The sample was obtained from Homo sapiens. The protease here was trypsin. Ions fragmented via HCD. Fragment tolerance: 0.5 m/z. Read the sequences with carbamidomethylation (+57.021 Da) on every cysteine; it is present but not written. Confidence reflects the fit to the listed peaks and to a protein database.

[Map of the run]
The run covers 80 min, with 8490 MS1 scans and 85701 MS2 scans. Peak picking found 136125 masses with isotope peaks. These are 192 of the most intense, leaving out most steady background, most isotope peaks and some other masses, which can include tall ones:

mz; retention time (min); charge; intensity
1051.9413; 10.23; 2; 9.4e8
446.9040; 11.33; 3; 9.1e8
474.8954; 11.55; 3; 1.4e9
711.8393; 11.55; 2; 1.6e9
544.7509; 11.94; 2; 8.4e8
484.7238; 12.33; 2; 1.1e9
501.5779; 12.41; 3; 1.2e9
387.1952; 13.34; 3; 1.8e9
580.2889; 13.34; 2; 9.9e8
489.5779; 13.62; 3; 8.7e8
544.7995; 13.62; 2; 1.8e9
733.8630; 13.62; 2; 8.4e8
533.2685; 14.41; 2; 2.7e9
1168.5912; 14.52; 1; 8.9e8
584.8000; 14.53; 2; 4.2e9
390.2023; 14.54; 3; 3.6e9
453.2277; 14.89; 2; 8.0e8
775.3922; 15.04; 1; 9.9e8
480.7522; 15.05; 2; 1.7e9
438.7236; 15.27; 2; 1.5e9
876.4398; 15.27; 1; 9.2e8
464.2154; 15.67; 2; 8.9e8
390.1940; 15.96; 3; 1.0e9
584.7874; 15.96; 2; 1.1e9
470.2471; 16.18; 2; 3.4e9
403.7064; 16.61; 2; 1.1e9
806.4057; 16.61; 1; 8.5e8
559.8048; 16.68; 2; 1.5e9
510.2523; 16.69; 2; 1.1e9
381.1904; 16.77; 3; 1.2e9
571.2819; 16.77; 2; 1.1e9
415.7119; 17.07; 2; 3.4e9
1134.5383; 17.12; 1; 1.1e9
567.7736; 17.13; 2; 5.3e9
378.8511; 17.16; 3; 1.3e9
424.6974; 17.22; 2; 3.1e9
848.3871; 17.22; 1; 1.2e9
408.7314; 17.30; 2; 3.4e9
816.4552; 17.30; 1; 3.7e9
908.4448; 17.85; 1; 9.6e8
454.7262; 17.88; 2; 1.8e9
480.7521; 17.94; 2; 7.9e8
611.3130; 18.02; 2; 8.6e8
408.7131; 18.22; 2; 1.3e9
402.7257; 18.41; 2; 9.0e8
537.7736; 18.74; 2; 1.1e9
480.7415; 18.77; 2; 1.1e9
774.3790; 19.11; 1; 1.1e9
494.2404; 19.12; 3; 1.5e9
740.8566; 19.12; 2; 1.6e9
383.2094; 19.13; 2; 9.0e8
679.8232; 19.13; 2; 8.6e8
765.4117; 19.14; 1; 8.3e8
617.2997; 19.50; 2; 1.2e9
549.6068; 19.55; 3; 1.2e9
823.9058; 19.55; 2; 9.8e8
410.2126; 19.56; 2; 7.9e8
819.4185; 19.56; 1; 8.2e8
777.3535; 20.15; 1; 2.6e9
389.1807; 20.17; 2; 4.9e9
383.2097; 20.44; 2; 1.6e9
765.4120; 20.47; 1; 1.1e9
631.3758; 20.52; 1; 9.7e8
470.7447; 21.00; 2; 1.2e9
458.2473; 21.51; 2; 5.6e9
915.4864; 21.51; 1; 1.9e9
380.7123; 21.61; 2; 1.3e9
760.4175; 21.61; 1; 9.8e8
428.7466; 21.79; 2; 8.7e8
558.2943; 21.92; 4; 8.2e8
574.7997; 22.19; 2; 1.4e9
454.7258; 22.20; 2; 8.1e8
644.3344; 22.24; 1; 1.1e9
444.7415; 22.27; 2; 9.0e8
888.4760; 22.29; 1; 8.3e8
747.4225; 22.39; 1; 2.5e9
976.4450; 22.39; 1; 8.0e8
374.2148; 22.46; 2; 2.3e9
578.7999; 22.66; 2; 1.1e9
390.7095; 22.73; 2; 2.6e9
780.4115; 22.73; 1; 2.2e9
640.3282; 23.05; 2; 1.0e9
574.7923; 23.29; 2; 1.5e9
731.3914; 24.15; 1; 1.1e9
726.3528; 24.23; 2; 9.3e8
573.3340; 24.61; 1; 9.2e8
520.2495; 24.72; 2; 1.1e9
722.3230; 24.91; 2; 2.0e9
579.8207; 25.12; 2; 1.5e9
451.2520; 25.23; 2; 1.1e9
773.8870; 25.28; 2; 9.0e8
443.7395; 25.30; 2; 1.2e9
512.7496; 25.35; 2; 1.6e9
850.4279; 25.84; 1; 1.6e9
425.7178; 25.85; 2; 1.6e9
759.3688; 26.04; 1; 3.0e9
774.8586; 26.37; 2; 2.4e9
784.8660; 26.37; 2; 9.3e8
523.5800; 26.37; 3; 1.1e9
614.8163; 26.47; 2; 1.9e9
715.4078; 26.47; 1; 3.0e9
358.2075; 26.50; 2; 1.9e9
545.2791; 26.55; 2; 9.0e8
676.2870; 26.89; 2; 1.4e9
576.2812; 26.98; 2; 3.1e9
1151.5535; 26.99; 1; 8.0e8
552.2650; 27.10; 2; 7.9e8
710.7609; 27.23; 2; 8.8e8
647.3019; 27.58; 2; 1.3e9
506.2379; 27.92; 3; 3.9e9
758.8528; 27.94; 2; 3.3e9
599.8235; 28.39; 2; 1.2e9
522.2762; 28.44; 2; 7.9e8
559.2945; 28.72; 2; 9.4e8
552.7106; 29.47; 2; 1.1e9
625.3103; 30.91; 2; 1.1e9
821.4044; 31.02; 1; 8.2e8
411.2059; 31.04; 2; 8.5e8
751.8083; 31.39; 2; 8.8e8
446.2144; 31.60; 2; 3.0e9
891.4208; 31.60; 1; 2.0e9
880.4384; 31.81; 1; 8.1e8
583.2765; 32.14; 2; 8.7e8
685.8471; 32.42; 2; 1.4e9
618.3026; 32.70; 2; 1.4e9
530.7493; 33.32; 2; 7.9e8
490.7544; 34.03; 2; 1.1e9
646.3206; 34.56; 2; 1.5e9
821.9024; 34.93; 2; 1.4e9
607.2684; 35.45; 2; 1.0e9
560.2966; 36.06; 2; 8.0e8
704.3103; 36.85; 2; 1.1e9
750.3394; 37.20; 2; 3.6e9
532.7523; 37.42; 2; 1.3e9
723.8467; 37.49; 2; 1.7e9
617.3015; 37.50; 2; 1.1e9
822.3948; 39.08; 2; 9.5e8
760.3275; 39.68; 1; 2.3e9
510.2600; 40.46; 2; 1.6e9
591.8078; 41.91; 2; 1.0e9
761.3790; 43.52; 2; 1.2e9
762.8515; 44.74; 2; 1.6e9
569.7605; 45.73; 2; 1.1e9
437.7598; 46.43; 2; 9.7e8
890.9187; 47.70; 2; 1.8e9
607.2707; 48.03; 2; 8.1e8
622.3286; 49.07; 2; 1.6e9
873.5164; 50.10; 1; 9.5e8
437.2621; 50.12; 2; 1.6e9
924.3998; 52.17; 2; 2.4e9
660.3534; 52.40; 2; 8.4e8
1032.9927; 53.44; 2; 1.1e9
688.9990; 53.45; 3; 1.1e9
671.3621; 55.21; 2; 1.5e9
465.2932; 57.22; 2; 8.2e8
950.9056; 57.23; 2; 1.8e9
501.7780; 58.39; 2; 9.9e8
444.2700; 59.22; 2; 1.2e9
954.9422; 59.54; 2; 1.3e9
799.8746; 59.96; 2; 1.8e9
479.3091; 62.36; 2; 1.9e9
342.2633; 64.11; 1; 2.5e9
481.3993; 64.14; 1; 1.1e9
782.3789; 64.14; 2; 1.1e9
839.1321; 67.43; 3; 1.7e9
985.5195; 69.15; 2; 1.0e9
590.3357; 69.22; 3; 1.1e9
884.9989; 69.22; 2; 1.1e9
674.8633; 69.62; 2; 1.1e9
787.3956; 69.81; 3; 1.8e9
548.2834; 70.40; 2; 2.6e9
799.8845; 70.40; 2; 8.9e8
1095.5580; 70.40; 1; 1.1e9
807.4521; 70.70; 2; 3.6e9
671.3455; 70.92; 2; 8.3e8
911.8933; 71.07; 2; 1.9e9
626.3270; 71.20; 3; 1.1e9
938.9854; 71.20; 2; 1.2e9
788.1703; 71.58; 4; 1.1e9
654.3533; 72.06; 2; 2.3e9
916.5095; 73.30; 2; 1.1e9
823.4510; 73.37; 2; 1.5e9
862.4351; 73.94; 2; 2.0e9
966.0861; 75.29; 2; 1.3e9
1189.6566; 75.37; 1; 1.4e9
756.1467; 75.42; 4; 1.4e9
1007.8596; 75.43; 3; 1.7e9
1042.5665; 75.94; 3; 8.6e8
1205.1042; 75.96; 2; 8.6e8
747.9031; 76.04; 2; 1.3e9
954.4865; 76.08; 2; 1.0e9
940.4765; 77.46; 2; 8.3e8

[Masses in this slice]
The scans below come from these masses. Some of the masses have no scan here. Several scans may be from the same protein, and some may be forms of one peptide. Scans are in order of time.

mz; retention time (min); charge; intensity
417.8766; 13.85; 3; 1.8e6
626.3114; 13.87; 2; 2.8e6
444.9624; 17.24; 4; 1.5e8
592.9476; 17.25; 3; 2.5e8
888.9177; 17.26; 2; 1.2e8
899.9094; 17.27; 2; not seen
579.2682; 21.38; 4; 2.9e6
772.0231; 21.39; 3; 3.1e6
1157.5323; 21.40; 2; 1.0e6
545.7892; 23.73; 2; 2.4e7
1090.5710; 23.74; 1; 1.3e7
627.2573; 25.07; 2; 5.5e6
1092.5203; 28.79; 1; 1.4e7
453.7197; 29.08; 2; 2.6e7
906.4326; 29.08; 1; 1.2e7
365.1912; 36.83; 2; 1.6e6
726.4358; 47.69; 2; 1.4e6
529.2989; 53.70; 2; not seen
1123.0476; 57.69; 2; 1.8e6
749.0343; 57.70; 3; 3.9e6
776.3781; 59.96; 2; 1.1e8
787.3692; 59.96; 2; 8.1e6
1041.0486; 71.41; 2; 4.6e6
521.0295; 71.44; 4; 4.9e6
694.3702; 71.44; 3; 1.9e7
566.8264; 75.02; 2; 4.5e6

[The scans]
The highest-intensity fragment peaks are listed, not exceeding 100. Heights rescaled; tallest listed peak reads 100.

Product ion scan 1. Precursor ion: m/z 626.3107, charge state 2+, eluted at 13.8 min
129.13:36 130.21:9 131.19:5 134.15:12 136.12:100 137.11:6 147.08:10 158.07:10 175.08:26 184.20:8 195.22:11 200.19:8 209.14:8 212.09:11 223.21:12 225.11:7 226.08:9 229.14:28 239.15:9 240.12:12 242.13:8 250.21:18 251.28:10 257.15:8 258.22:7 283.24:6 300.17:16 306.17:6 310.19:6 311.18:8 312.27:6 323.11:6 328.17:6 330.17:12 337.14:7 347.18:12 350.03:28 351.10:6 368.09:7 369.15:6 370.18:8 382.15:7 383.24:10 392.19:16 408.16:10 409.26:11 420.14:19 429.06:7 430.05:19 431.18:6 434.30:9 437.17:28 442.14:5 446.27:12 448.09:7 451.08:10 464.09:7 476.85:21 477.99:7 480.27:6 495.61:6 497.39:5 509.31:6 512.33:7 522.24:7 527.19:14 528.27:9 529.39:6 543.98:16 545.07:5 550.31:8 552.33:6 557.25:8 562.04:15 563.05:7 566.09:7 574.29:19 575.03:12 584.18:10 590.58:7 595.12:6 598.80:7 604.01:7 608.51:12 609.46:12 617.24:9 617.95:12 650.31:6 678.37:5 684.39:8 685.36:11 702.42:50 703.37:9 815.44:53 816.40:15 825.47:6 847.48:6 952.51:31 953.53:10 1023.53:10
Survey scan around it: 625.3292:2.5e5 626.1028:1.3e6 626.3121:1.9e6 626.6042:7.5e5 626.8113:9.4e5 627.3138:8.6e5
Candidate sequences:
- NNAHIQQVGDR, very high
Fragment annotation:
y1-NH3: 158.07
y1: 175.08
b2-NH3: 212.09
b2: 229.14
b3-NH3: 283.24
b3: 300.17
y3-NH3: 330.17
y3: 347.18
a4: 409.26
b4-NH3: 420.14
b4: 437.17
y4: 446.27
y8++: 476.85
y9++: 512.33
b5: 550.31
y5-NH3: 557.25
y5: 574.29
precursor-H2O++: 617.24
a6: 650.31
b6: 678.37
y6-H2O: 684.39
y6-NH3: 685.36
y6: 702.42
y6 isotope: 703.37
y7: 815.44
y7 isotope: 816.40
y8: 952.51
y8 isotope: 953.53
y9: 1023.53

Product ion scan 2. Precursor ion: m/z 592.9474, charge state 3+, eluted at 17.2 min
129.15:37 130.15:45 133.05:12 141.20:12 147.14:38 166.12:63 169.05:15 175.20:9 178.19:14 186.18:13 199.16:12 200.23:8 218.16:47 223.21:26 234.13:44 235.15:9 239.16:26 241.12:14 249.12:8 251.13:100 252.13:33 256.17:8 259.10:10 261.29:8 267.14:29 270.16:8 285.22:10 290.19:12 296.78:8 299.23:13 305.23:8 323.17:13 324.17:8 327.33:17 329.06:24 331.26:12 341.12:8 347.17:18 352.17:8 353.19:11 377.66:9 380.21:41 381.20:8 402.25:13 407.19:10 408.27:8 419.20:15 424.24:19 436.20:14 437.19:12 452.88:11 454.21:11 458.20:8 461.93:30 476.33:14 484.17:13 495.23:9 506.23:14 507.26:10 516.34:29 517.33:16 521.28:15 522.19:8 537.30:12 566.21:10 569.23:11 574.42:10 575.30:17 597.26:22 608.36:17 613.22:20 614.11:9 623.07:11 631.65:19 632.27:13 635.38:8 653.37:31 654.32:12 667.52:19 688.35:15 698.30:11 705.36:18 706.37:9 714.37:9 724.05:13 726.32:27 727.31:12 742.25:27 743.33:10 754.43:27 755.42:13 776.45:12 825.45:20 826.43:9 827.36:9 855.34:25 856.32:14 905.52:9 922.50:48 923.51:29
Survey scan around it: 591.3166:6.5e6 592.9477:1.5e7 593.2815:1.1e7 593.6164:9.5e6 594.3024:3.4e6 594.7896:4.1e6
Candidate sequences:
- IHEGCEEPATHNALAK, very high
Fragment annotation:
y1-H2O: 129.15
y1-NH3: 130.15
y1: 147.14
y3++: 166.12
y2: 218.16
a2: 223.21
b2: 251.13
b5++: 299.23
y3: 331.26
a3: 352.17
b3: 380.21
b3 isotope: 381.20
y4: 402.25
y9++: 461.93
y5: 516.34
b5: 597.26
y6-H2O: 635.38
y6: 653.37
y6 isotope: 654.32
b12++: 688.35
b13++: 724.05
b6: 726.32
b6 isotope: 727.31
y7: 754.43
y7 isotope: 755.42
y8: 825.45
y8 isotope: 826.43
b7: 855.34
b7 isotope: 856.32
y9: 922.50
y9 isotope: 923.51

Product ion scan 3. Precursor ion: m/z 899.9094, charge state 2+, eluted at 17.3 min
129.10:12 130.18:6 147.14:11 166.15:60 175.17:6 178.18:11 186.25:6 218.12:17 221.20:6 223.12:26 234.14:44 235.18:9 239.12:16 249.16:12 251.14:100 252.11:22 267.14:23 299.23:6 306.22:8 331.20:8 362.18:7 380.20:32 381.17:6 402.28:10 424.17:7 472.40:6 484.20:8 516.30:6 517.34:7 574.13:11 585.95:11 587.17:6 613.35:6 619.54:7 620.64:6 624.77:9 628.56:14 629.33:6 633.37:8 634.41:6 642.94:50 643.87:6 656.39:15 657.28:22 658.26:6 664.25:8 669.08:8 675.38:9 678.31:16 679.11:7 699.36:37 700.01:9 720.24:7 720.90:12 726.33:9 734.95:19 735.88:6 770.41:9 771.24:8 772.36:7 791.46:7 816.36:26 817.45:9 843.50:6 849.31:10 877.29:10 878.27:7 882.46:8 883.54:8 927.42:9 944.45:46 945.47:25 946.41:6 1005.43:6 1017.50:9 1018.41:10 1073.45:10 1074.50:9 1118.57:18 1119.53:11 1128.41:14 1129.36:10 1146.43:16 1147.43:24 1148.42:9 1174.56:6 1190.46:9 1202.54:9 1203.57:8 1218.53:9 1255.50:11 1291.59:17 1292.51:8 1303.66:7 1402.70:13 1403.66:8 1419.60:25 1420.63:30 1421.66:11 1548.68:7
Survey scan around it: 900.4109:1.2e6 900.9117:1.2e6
Candidate sequences: unknown

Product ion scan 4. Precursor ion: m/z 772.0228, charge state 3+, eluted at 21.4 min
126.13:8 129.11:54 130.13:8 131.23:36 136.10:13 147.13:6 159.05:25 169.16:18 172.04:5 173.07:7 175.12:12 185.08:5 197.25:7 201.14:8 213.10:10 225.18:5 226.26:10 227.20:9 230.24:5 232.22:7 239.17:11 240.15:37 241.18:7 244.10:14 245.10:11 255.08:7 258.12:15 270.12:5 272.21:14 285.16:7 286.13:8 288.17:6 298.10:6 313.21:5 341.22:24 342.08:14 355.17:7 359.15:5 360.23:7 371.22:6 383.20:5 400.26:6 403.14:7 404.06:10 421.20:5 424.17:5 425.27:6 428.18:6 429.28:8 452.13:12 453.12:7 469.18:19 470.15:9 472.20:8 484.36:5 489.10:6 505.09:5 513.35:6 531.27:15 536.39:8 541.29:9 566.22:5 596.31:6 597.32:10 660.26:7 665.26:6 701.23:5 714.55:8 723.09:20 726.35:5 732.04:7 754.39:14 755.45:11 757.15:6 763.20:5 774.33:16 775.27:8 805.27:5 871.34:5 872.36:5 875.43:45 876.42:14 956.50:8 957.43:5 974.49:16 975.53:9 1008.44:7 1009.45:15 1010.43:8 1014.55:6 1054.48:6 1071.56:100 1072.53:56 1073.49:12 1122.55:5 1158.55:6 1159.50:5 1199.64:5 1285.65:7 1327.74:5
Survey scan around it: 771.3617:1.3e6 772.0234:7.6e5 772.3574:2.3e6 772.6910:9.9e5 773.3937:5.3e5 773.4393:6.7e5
Candidate sequences:
- SAEDDEKPDQKPVTNECVPR, very high
Fragment annotation:
a2: 131.23
b2: 159.05
y1: 175.12
b3-H2O: 270.12
y2: 272.21
b3: 288.17
y3: 371.22
b4: 403.14
y4: 531.27
y5: 660.26
y6: 774.33
b8: 872.36
y7: 875.43
y7 isotope: 876.42
y8: 974.49
y8 isotope: 975.53
y9-NH3: 1054.48
y9: 1071.56
y9 isotope: 1072.53
y10: 1199.64
y11: 1327.74

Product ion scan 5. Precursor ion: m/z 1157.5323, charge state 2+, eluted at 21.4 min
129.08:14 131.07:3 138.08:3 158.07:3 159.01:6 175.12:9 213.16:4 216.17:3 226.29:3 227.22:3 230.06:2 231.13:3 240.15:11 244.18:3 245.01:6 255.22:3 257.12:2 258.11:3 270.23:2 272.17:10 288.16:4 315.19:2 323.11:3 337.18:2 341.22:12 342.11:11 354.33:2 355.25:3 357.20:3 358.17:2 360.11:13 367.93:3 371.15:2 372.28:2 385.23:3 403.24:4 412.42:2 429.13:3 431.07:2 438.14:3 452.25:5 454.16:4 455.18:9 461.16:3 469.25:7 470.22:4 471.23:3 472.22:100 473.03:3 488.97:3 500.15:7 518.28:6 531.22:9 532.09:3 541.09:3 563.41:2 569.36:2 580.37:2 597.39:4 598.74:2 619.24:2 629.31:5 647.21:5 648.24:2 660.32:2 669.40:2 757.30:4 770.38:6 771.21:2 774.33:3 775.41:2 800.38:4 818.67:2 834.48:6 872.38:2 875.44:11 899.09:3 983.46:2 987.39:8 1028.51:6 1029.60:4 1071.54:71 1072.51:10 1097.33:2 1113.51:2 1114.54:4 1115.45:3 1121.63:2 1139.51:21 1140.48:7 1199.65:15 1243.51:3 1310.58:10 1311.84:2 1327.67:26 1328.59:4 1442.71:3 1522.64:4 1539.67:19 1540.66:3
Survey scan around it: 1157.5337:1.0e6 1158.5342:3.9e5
The same neutral mass as scan 4, at another charge and at about the same time. The peaks in common include that scan's y3, y4, y5, y6, y7, y9, y10 and y11.
Candidate sequences:
- SAEDDEKPDQKPVTNECVPR, very high
Fragment annotation:
a2: 131.07
y1-NH3: 158.07
b2: 159.01
y1: 175.12
y2-NH3: 255.22
y2: 272.17
b3: 288.16
y3: 371.15
b4-H2O: 385.23
b4: 403.24
b5-H2O: 500.15
b5: 518.28
y4: 531.22
y4 isotope: 532.09
a6: 619.24
b6: 647.21
b6 isotope: 648.24
y5: 660.32
y6: 774.33
y14++: 834.48
b8: 872.38
y7: 875.44
b9: 987.39
y9: 1071.54
y9 isotope: 1072.51
b10: 1115.45
y10: 1199.65
b11: 1243.51
y11-NH3: 1310.58
y11: 1327.67
y11 isotope: 1328.59
y12: 1442.71
y13: 1539.67

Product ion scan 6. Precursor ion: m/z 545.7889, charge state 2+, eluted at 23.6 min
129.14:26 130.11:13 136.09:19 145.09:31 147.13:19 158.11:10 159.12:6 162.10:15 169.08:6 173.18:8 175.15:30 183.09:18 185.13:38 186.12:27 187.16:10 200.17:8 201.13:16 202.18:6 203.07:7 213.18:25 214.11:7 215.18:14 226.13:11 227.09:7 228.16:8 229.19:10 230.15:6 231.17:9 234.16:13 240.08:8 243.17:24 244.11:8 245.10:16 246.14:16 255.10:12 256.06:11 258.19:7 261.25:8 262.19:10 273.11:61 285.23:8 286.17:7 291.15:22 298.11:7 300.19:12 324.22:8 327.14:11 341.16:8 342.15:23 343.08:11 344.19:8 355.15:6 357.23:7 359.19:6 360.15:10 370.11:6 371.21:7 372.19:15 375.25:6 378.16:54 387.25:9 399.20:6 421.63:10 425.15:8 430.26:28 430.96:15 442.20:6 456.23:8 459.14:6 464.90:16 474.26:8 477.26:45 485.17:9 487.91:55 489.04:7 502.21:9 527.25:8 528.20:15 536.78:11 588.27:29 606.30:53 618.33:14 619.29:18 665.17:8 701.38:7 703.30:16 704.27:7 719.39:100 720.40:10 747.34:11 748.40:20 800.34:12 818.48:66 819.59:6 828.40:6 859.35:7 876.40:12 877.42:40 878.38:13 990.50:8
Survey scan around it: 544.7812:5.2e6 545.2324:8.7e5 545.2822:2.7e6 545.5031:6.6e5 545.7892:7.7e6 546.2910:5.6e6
Candidate sequences:
- SGQVLEVSGSK, very high
Fragment annotation:
y1-H2O: 129.14
b2: 145.09
y1: 147.13
y2: 234.16
a3: 245.10
b3-H2O: 255.10
b3: 273.11
y3: 291.15
b4-NH3: 355.15
y4-H2O or y7++: 360.15
b4: 372.19
y4: 378.16
y5: 477.26
b5: 485.17
precursor-H2O++: 536.78
y6-H2O: 588.27
y6: 606.30
y7-H2O: 701.38
y7: 719.39
y7 isotope: 720.40
b8: 800.34
y8: 818.48
y8 isotope: 819.59

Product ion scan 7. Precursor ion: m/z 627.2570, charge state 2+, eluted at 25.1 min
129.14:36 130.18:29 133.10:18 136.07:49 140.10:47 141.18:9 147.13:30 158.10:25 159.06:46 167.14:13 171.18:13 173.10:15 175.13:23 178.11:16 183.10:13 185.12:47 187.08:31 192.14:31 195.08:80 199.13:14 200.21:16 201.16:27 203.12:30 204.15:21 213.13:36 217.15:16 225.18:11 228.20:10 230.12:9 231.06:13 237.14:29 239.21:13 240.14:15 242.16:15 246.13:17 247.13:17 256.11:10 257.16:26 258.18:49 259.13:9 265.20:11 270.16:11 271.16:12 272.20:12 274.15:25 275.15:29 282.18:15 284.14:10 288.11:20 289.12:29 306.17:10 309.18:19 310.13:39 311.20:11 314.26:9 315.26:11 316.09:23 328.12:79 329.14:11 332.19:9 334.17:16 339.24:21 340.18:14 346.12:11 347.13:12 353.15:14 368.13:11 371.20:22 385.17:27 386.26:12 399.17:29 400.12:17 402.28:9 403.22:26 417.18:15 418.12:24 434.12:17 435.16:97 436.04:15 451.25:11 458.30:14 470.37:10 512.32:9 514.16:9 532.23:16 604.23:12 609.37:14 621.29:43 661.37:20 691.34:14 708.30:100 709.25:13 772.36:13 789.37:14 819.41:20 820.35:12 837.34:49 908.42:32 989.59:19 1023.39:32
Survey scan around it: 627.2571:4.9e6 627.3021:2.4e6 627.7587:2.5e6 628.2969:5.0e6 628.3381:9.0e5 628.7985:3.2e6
Candidate sequences:
- ETDAESWCQK, very high
Fragment annotation:
y1-H2O: 129.14
y1: 147.13
imm(W): 159.06
a2: 203.12
b2-H2O: 213.13
b2: 231.06
y2-H2O: 257.16
y2-NH3: 258.18
y2: 275.15
b3-H2O: 328.12
b3: 346.12
b4-H2O: 399.17
b4: 417.18
y3-NH3: 418.12
y3: 435.16
y3 isotope: 436.04
y8++: 512.32
y4-NH3: 604.23
y4: 621.29
y5: 708.30
y5 isotope: 709.25
y6: 837.34
y7: 908.42
y8: 1023.39

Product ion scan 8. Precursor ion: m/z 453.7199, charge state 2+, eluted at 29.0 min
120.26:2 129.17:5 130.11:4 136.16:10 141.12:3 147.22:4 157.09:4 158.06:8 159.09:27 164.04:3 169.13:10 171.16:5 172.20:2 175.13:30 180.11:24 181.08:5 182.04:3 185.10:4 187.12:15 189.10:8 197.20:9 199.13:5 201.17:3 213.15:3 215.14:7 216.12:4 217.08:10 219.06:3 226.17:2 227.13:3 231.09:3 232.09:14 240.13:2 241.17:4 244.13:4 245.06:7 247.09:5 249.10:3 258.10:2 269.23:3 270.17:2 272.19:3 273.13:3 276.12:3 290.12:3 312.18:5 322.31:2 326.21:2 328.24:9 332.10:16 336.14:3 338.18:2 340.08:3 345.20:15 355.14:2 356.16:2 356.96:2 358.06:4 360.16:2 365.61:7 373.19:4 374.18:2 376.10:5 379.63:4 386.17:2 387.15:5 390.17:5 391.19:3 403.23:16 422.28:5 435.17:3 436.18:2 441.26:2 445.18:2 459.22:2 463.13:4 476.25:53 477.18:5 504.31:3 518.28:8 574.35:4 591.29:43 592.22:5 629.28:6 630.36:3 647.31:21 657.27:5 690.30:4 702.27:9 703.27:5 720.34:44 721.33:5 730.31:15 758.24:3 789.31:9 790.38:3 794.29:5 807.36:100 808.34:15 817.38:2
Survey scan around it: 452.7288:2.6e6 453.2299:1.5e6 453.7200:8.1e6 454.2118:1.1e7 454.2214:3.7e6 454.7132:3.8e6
Candidate sequences:
- VSEDMLGR, very high
Fragment annotation:
y1-H2O: 157.09
y1-NH3: 158.06
a2: 159.09
b2-H2O: 169.13
y1: 175.13
b2: 187.12
y2-NH3: 215.14
y2: 232.09
y3-NH3: 328.24
y3: 345.20
y4-NH3: 459.22
y4: 476.25
y4 isotope: 477.18
y5: 591.29
y5 isotope: 592.22
a6: 647.31
b6-H2O: 657.27
y6-H2O: 702.27
y6: 720.34
y6 isotope: 721.33
y7-H2O: 789.31
y7: 807.36
y7 isotope: 808.34

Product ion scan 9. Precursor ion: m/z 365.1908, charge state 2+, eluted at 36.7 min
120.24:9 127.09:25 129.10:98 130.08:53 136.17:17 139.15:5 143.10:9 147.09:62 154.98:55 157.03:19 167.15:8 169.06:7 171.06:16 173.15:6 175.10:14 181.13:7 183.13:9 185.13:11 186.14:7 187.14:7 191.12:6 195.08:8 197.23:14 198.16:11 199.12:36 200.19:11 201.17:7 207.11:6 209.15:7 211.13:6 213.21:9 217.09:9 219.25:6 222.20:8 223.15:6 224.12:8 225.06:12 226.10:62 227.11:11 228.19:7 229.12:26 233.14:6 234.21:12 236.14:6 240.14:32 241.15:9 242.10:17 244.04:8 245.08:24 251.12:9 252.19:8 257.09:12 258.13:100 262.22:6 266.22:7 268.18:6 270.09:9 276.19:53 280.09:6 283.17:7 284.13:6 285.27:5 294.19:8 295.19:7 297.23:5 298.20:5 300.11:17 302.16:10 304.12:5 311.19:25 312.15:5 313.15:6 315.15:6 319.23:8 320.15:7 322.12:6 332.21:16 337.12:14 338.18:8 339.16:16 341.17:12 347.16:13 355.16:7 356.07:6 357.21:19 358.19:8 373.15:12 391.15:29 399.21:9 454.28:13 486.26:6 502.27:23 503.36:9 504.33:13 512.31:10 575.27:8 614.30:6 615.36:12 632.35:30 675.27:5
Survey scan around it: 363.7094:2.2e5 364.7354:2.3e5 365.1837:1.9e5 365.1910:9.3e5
Candidate sequences:
- PGALDEK, very high
Fragment annotation:
a2: 127.09
y1-H2O: 129.10
y1: 147.09
b2: 154.98
b3: 226.10
y2-H2O: 258.13
y2: 276.19
b4: 339.16
y3-H2O: 373.15
y3: 391.15
b5: 454.28
y4-H2O: 486.26
y4: 504.33
y5: 575.27
y6-H2O: 614.30
y6: 632.35

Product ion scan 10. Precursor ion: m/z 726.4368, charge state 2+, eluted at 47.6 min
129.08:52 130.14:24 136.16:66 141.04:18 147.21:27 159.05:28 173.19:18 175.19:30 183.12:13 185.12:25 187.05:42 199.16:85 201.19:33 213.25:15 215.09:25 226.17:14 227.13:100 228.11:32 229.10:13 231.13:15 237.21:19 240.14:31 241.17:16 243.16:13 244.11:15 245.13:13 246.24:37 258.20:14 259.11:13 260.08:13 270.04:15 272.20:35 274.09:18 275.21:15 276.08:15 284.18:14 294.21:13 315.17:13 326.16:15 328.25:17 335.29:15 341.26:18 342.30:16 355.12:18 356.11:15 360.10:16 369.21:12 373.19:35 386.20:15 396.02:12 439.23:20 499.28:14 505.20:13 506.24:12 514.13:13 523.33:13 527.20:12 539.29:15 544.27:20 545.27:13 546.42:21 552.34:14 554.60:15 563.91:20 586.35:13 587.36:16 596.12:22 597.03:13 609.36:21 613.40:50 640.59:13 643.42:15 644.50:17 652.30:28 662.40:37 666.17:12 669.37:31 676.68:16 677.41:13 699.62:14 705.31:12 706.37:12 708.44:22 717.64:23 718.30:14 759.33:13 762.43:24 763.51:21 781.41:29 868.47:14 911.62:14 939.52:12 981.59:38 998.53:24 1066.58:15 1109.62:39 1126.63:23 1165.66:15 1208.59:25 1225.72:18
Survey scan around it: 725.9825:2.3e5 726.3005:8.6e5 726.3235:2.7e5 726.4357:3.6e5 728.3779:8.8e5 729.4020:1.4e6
Candidate sequences:
- LLVQSIELQRPR, very high
Fragment annotation:
y1: 175.19
a2: 199.16
b2: 227.13
y2: 272.20
b3: 326.16
b5-H2O: 523.33
y4-NH3: 539.29
y9++: 563.91
y10++: 613.40
y5: 669.37
precursor-H2O++: 717.64
y7: 911.62
y8: 998.53
y9: 1126.63
y10: 1225.72

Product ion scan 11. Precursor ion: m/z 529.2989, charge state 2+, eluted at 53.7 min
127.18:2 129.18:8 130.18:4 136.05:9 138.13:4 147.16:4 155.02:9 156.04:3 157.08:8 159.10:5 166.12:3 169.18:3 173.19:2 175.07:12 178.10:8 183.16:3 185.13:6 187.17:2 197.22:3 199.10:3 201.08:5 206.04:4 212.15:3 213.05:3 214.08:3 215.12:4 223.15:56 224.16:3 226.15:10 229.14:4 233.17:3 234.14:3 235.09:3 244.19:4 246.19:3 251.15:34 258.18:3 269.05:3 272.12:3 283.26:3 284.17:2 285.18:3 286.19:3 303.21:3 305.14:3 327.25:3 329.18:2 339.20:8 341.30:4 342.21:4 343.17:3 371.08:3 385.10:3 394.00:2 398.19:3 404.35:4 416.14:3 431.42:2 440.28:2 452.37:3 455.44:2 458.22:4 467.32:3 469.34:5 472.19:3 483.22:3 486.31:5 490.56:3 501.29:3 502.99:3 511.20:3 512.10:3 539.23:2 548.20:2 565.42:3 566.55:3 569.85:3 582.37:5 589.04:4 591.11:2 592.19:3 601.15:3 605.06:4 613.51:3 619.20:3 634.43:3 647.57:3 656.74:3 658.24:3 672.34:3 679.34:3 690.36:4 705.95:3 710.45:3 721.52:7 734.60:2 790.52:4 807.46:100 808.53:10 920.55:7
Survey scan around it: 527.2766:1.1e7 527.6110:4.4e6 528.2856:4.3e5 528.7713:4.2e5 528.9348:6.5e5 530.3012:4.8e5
Candidate sequences:
- HLPQIFFR, very high
Fragment annotation:
y1-H2O: 157.08
y1: 175.07
a2: 223.15
y3-H2O++: 226.15
b2-H2O: 233.17
b2: 251.15
y2-NH3: 305.14
b4-H2O: 458.22
y3: 469.34
y4: 582.37
y5: 710.45
y6: 807.46
y6 isotope: 808.53
y7: 920.55

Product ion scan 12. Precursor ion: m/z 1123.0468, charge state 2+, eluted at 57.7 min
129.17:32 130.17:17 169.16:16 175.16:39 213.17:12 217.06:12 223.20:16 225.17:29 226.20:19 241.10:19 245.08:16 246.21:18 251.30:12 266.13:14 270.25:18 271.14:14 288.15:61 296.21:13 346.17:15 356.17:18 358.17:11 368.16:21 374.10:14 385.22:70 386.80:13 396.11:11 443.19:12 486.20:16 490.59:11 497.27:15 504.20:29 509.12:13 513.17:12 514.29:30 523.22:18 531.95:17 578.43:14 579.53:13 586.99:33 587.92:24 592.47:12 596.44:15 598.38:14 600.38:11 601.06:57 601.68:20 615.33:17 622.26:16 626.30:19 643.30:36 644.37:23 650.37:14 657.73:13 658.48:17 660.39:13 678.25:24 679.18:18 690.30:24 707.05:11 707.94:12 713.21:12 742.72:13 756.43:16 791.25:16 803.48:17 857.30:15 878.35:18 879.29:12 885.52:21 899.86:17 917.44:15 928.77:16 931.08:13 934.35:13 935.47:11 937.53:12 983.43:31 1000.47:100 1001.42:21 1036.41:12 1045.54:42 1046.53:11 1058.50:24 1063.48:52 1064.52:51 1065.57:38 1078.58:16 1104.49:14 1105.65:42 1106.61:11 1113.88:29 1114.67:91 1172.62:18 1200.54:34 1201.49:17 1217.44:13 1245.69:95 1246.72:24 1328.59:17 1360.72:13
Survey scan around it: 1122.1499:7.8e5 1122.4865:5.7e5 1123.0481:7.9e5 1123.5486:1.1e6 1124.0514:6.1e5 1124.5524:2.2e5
Candidate sequences:
- RLDEELEDAEKNLGESEIR, very high
Fragment annotation:
a1: 129.17
y1: 175.16
b2: 270.25
y2: 288.15
b3-NH3: 368.16
b3: 385.22
a4 or y4-H2O: 486.20
b4-NH3: 497.27
y4: 504.20
b4: 514.29
b10++: 601.06
a5 or y5-H2O: 615.33
b5-NH3: 626.30
b5: 643.30
y6: 690.30
b6: 756.43
y7: 803.48
b7: 885.52
y8: 917.44
y16++: 931.08
b8-NH3: 983.43
b8: 1000.47
b8 isotope: 1001.42
y9: 1045.54
y9 isotope: 1046.53
b10: 1200.54
b10 isotope: 1201.49
y11: 1245.69
y11 isotope: 1246.72
b11: 1328.59
y12: 1360.72

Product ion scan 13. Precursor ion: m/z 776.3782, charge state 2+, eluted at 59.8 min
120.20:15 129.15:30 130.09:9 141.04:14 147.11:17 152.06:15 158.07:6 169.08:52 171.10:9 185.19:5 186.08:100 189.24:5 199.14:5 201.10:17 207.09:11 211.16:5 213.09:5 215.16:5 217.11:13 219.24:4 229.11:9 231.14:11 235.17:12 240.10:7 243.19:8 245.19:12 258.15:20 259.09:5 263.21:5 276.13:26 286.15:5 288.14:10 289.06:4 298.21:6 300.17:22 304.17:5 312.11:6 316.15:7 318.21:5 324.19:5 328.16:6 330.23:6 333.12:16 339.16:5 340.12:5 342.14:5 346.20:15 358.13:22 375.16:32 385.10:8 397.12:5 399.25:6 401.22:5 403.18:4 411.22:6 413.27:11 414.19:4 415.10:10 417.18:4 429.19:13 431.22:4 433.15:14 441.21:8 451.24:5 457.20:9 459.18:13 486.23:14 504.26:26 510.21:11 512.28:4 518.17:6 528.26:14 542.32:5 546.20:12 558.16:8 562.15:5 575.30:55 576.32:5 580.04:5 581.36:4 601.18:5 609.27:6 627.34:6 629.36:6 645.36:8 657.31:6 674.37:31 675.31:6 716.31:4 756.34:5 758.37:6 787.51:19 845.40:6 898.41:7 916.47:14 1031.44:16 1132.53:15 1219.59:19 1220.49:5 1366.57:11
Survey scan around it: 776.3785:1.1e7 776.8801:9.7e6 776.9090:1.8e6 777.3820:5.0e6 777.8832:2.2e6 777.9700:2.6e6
Candidate sequences:
- GQFSTDELVAEVEK, very high
Fragment annotation:
imm(F): 120.20
y1-H2O: 129.15
y1: 147.11
a2: 158.07
b2-NH3: 169.08
b2: 186.08
y2-H2O: 258.15
y2: 276.13
b3-NH3: 316.15
b3: 333.12
y3-NH3: 358.13
y3: 375.16
b4-NH3: 403.18
y4-H2O: 486.23
y4: 504.26
y5: 575.30
y5 isotope: 576.32
y6-NH3: 657.31
y6: 674.37
y6 isotope: 675.31
y7: 787.51
y8-H2O: 898.41
y8: 916.47
y9 or b10-NH3: 1031.44
y10: 1132.53
y11: 1219.59
y11 isotope: 1220.49
y12: 1366.57

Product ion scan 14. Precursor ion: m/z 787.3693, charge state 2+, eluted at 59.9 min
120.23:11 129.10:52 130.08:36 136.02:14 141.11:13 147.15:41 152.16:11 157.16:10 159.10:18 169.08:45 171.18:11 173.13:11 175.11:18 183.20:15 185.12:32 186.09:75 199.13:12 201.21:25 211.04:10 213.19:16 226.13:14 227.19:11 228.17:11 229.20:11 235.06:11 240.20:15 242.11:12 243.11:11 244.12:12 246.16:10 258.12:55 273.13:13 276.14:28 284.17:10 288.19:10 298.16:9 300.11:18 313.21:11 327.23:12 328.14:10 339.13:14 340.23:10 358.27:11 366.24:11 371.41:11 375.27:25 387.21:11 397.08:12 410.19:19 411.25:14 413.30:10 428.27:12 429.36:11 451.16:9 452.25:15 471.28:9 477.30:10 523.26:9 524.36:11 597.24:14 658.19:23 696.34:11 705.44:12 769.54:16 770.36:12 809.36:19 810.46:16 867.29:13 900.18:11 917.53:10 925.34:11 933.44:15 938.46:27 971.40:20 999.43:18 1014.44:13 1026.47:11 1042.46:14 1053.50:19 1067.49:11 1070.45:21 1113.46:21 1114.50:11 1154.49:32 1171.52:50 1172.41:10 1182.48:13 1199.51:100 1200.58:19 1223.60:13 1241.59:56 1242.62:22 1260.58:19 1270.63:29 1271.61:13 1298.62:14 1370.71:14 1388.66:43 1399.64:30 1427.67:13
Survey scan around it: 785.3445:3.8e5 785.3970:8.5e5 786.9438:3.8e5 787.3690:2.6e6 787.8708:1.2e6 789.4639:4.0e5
Compared with scan 13, the neutral mass is about 21.98 Da heavier. Recurring here: that scan's b2, y1, y2 and y3. Shifted by that mass: that scan's y8 to 938.46, y10 to 1154.49, y11 to 1241.59, y12 to 1388.66.
Candidate sequences:
- GQFSTDELVAEVEK, carrying a sodium ion in place of a proton (+21.982 Da) at an undetermined site, high
Fragment annotation:
y1-H2O: 129.10
y1: 147.15
b2-NH3: 169.08
b2: 186.09
y2-H2O: 258.12
y2: 276.14
y3: 375.27
y8: 938.46
b9: 999.43
y9: 1053.50
b10: 1070.45
y10: 1154.49
b11-NH3: 1182.48
b11: 1199.51
b11 isotope: 1200.58
y11-H2O: 1223.60
y11: 1241.59
y11 isotope: 1242.62
b12: 1298.62
y12: 1388.66
b13: 1427.67

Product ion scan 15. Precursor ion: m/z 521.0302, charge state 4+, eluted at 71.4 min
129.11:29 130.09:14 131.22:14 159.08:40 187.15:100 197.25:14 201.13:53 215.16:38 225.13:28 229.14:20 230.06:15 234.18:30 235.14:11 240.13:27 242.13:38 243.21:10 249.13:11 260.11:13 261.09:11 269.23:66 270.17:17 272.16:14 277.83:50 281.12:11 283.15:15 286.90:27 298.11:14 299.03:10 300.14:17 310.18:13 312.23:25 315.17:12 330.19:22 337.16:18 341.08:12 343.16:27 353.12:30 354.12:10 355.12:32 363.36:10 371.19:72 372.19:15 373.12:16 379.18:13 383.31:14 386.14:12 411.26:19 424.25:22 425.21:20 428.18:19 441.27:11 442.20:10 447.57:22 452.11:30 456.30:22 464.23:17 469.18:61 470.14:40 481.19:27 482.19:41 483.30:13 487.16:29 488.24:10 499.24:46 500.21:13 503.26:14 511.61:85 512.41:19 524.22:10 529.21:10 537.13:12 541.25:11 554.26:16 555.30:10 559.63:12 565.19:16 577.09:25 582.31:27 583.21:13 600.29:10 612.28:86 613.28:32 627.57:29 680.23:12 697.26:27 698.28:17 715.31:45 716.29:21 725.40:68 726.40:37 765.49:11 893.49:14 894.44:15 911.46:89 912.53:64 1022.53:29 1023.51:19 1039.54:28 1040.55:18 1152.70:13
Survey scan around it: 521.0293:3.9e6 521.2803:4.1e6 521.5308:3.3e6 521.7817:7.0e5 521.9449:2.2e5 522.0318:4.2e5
Candidate sequences:
- EKDNIDITLQWLIQHSK, very high
Fragment annotation:
y1-H2O: 129.11
imm(W): 159.08
b3++: 187.15
y2: 234.18
b2-H2O: 240.13
b3-H2O: 355.12
y6++: 363.36
y3: 371.19
y3 isotope: 372.19
b3: 373.12
b4-H2O: 469.18
y4-H2O: 481.19
y4-NH3: 482.19
y4-NH3 isotope: 483.30
b4: 487.16
b4 isotope: 488.24
y4: 499.24
y4 isotope: 500.21
b5-H2O: 582.31
b5: 600.29
y5: 612.28
y5 isotope: 613.28
y10++: 627.57
b6-H2O: 697.26
b6: 715.31
b6 isotope: 716.29
y6: 725.40
y6 isotope: 726.40
y7-H2O: 893.49
y7-NH3: 894.44
y7: 911.46
y8: 1039.54
y8 isotope: 1040.55
y9: 1152.70

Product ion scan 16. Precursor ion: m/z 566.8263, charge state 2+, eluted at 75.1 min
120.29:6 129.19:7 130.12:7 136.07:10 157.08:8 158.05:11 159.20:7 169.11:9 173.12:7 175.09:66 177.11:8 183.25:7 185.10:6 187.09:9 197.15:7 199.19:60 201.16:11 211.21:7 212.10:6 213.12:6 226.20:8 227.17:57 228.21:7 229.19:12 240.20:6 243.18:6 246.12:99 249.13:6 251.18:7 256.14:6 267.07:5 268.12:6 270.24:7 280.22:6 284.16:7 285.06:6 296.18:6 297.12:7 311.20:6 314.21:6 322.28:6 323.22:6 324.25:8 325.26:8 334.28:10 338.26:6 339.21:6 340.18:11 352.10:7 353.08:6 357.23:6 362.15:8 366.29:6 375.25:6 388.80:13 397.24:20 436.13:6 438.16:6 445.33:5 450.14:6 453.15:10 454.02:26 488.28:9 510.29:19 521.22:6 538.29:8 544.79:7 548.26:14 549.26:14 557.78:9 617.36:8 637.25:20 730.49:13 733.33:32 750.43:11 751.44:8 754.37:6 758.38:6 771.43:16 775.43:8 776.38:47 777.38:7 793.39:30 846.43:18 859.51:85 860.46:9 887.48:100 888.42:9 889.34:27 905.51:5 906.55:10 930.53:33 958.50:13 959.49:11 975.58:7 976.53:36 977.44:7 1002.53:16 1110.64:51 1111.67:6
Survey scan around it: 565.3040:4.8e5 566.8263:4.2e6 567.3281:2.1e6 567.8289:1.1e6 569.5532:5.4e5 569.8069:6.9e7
Candidate sequences: no confident match

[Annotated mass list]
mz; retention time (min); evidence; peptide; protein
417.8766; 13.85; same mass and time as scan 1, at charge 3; NNAHIQQVGDR; CLTC (or a close relative)
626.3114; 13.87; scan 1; NNAHIQQVGDR; CLTC (or a close relative)
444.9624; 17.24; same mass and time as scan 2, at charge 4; IHEGCEEPATHNALAK; CLTC
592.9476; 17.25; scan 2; IHEGCEEPATHNALAK; CLTC
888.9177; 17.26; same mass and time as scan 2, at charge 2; IHEGCEEPATHNALAK; CLTC
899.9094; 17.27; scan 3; unknown; -
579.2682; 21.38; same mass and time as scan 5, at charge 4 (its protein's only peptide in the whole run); SAEDDEKPDQKPVTNECVPR; SYTL2 (or a close relative) (rests on one peptide)
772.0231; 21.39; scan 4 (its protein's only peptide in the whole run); SAEDDEKPDQKPVTNECVPR; SYTL2 (or a close relative) (rests on one peptide)
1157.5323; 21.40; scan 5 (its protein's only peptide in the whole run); SAEDDEKPDQKPVTNECVPR; SYTL2 (or a close relative) (rests on one peptide)
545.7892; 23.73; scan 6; SGQVLEVSGSK; ATP6V1B2
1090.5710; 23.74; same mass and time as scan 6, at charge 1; SGQVLEVSGSK; ATP6V1B2
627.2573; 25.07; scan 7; ETDAESWCQK; TSEN54
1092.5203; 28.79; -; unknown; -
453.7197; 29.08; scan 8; VSEDMLGR; ATP6V1B2 (or a close relative)
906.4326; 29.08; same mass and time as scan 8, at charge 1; VSEDMLGR; ATP6V1B2 (or a close relative)
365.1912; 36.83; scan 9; PGALDEK; ARL8A
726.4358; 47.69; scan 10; LLVQSIELQRPR; VPS39
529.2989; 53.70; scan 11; HLPQIFFR; RALGAPB
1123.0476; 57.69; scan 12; RLDEELEDAEKNLGESEIR; PSMD6
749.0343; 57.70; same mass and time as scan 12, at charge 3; RLDEELEDAEKNLGESEIR; PSMD6
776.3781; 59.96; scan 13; GQFSTDELVAEVEK; CLTC (or a close relative)
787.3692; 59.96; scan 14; GQFSTDELVAEVEK with a sodium ion in place of a proton (+21.982 Da) (unlocalised); CLTC (or a close relative)
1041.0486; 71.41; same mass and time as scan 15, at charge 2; EKDNIDITLQWLIQHSK; ARL8A (or a close relative)
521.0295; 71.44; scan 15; EKDNIDITLQWLIQHSK; ARL8A (or a close relative)
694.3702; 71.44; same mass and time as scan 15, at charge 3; EKDNIDITLQWLIQHSK; ARL8A (or a close relative)
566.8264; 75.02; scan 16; unknown; -

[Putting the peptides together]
- Scans 1, 2, 13 and 14: 3 peptides of Clathrin heavy chain 1 (CLTC, Q00610). These scans cover residues 838-851, 866-881 and 1194-1204 of its 1675 residues. 2 of the peptides could also come from a close relative.
- Scans 6 and 8: 2 peptides of V-type proton ATPase subunit B, brain isoform (ATP6V1B2, P21281). These scans cover residues 83-93 and 123-130 of its 511 residues. 1 of the peptides could also come from a close relative.
- Scans 9 and 15: 2 peptides of ADP-ribosylation factor-like protein 8A (ARL8A, Q96BM9). These scans cover residues 135-141 and 166-182 of its 186 residues. 1 of the peptides could also come from a close relative.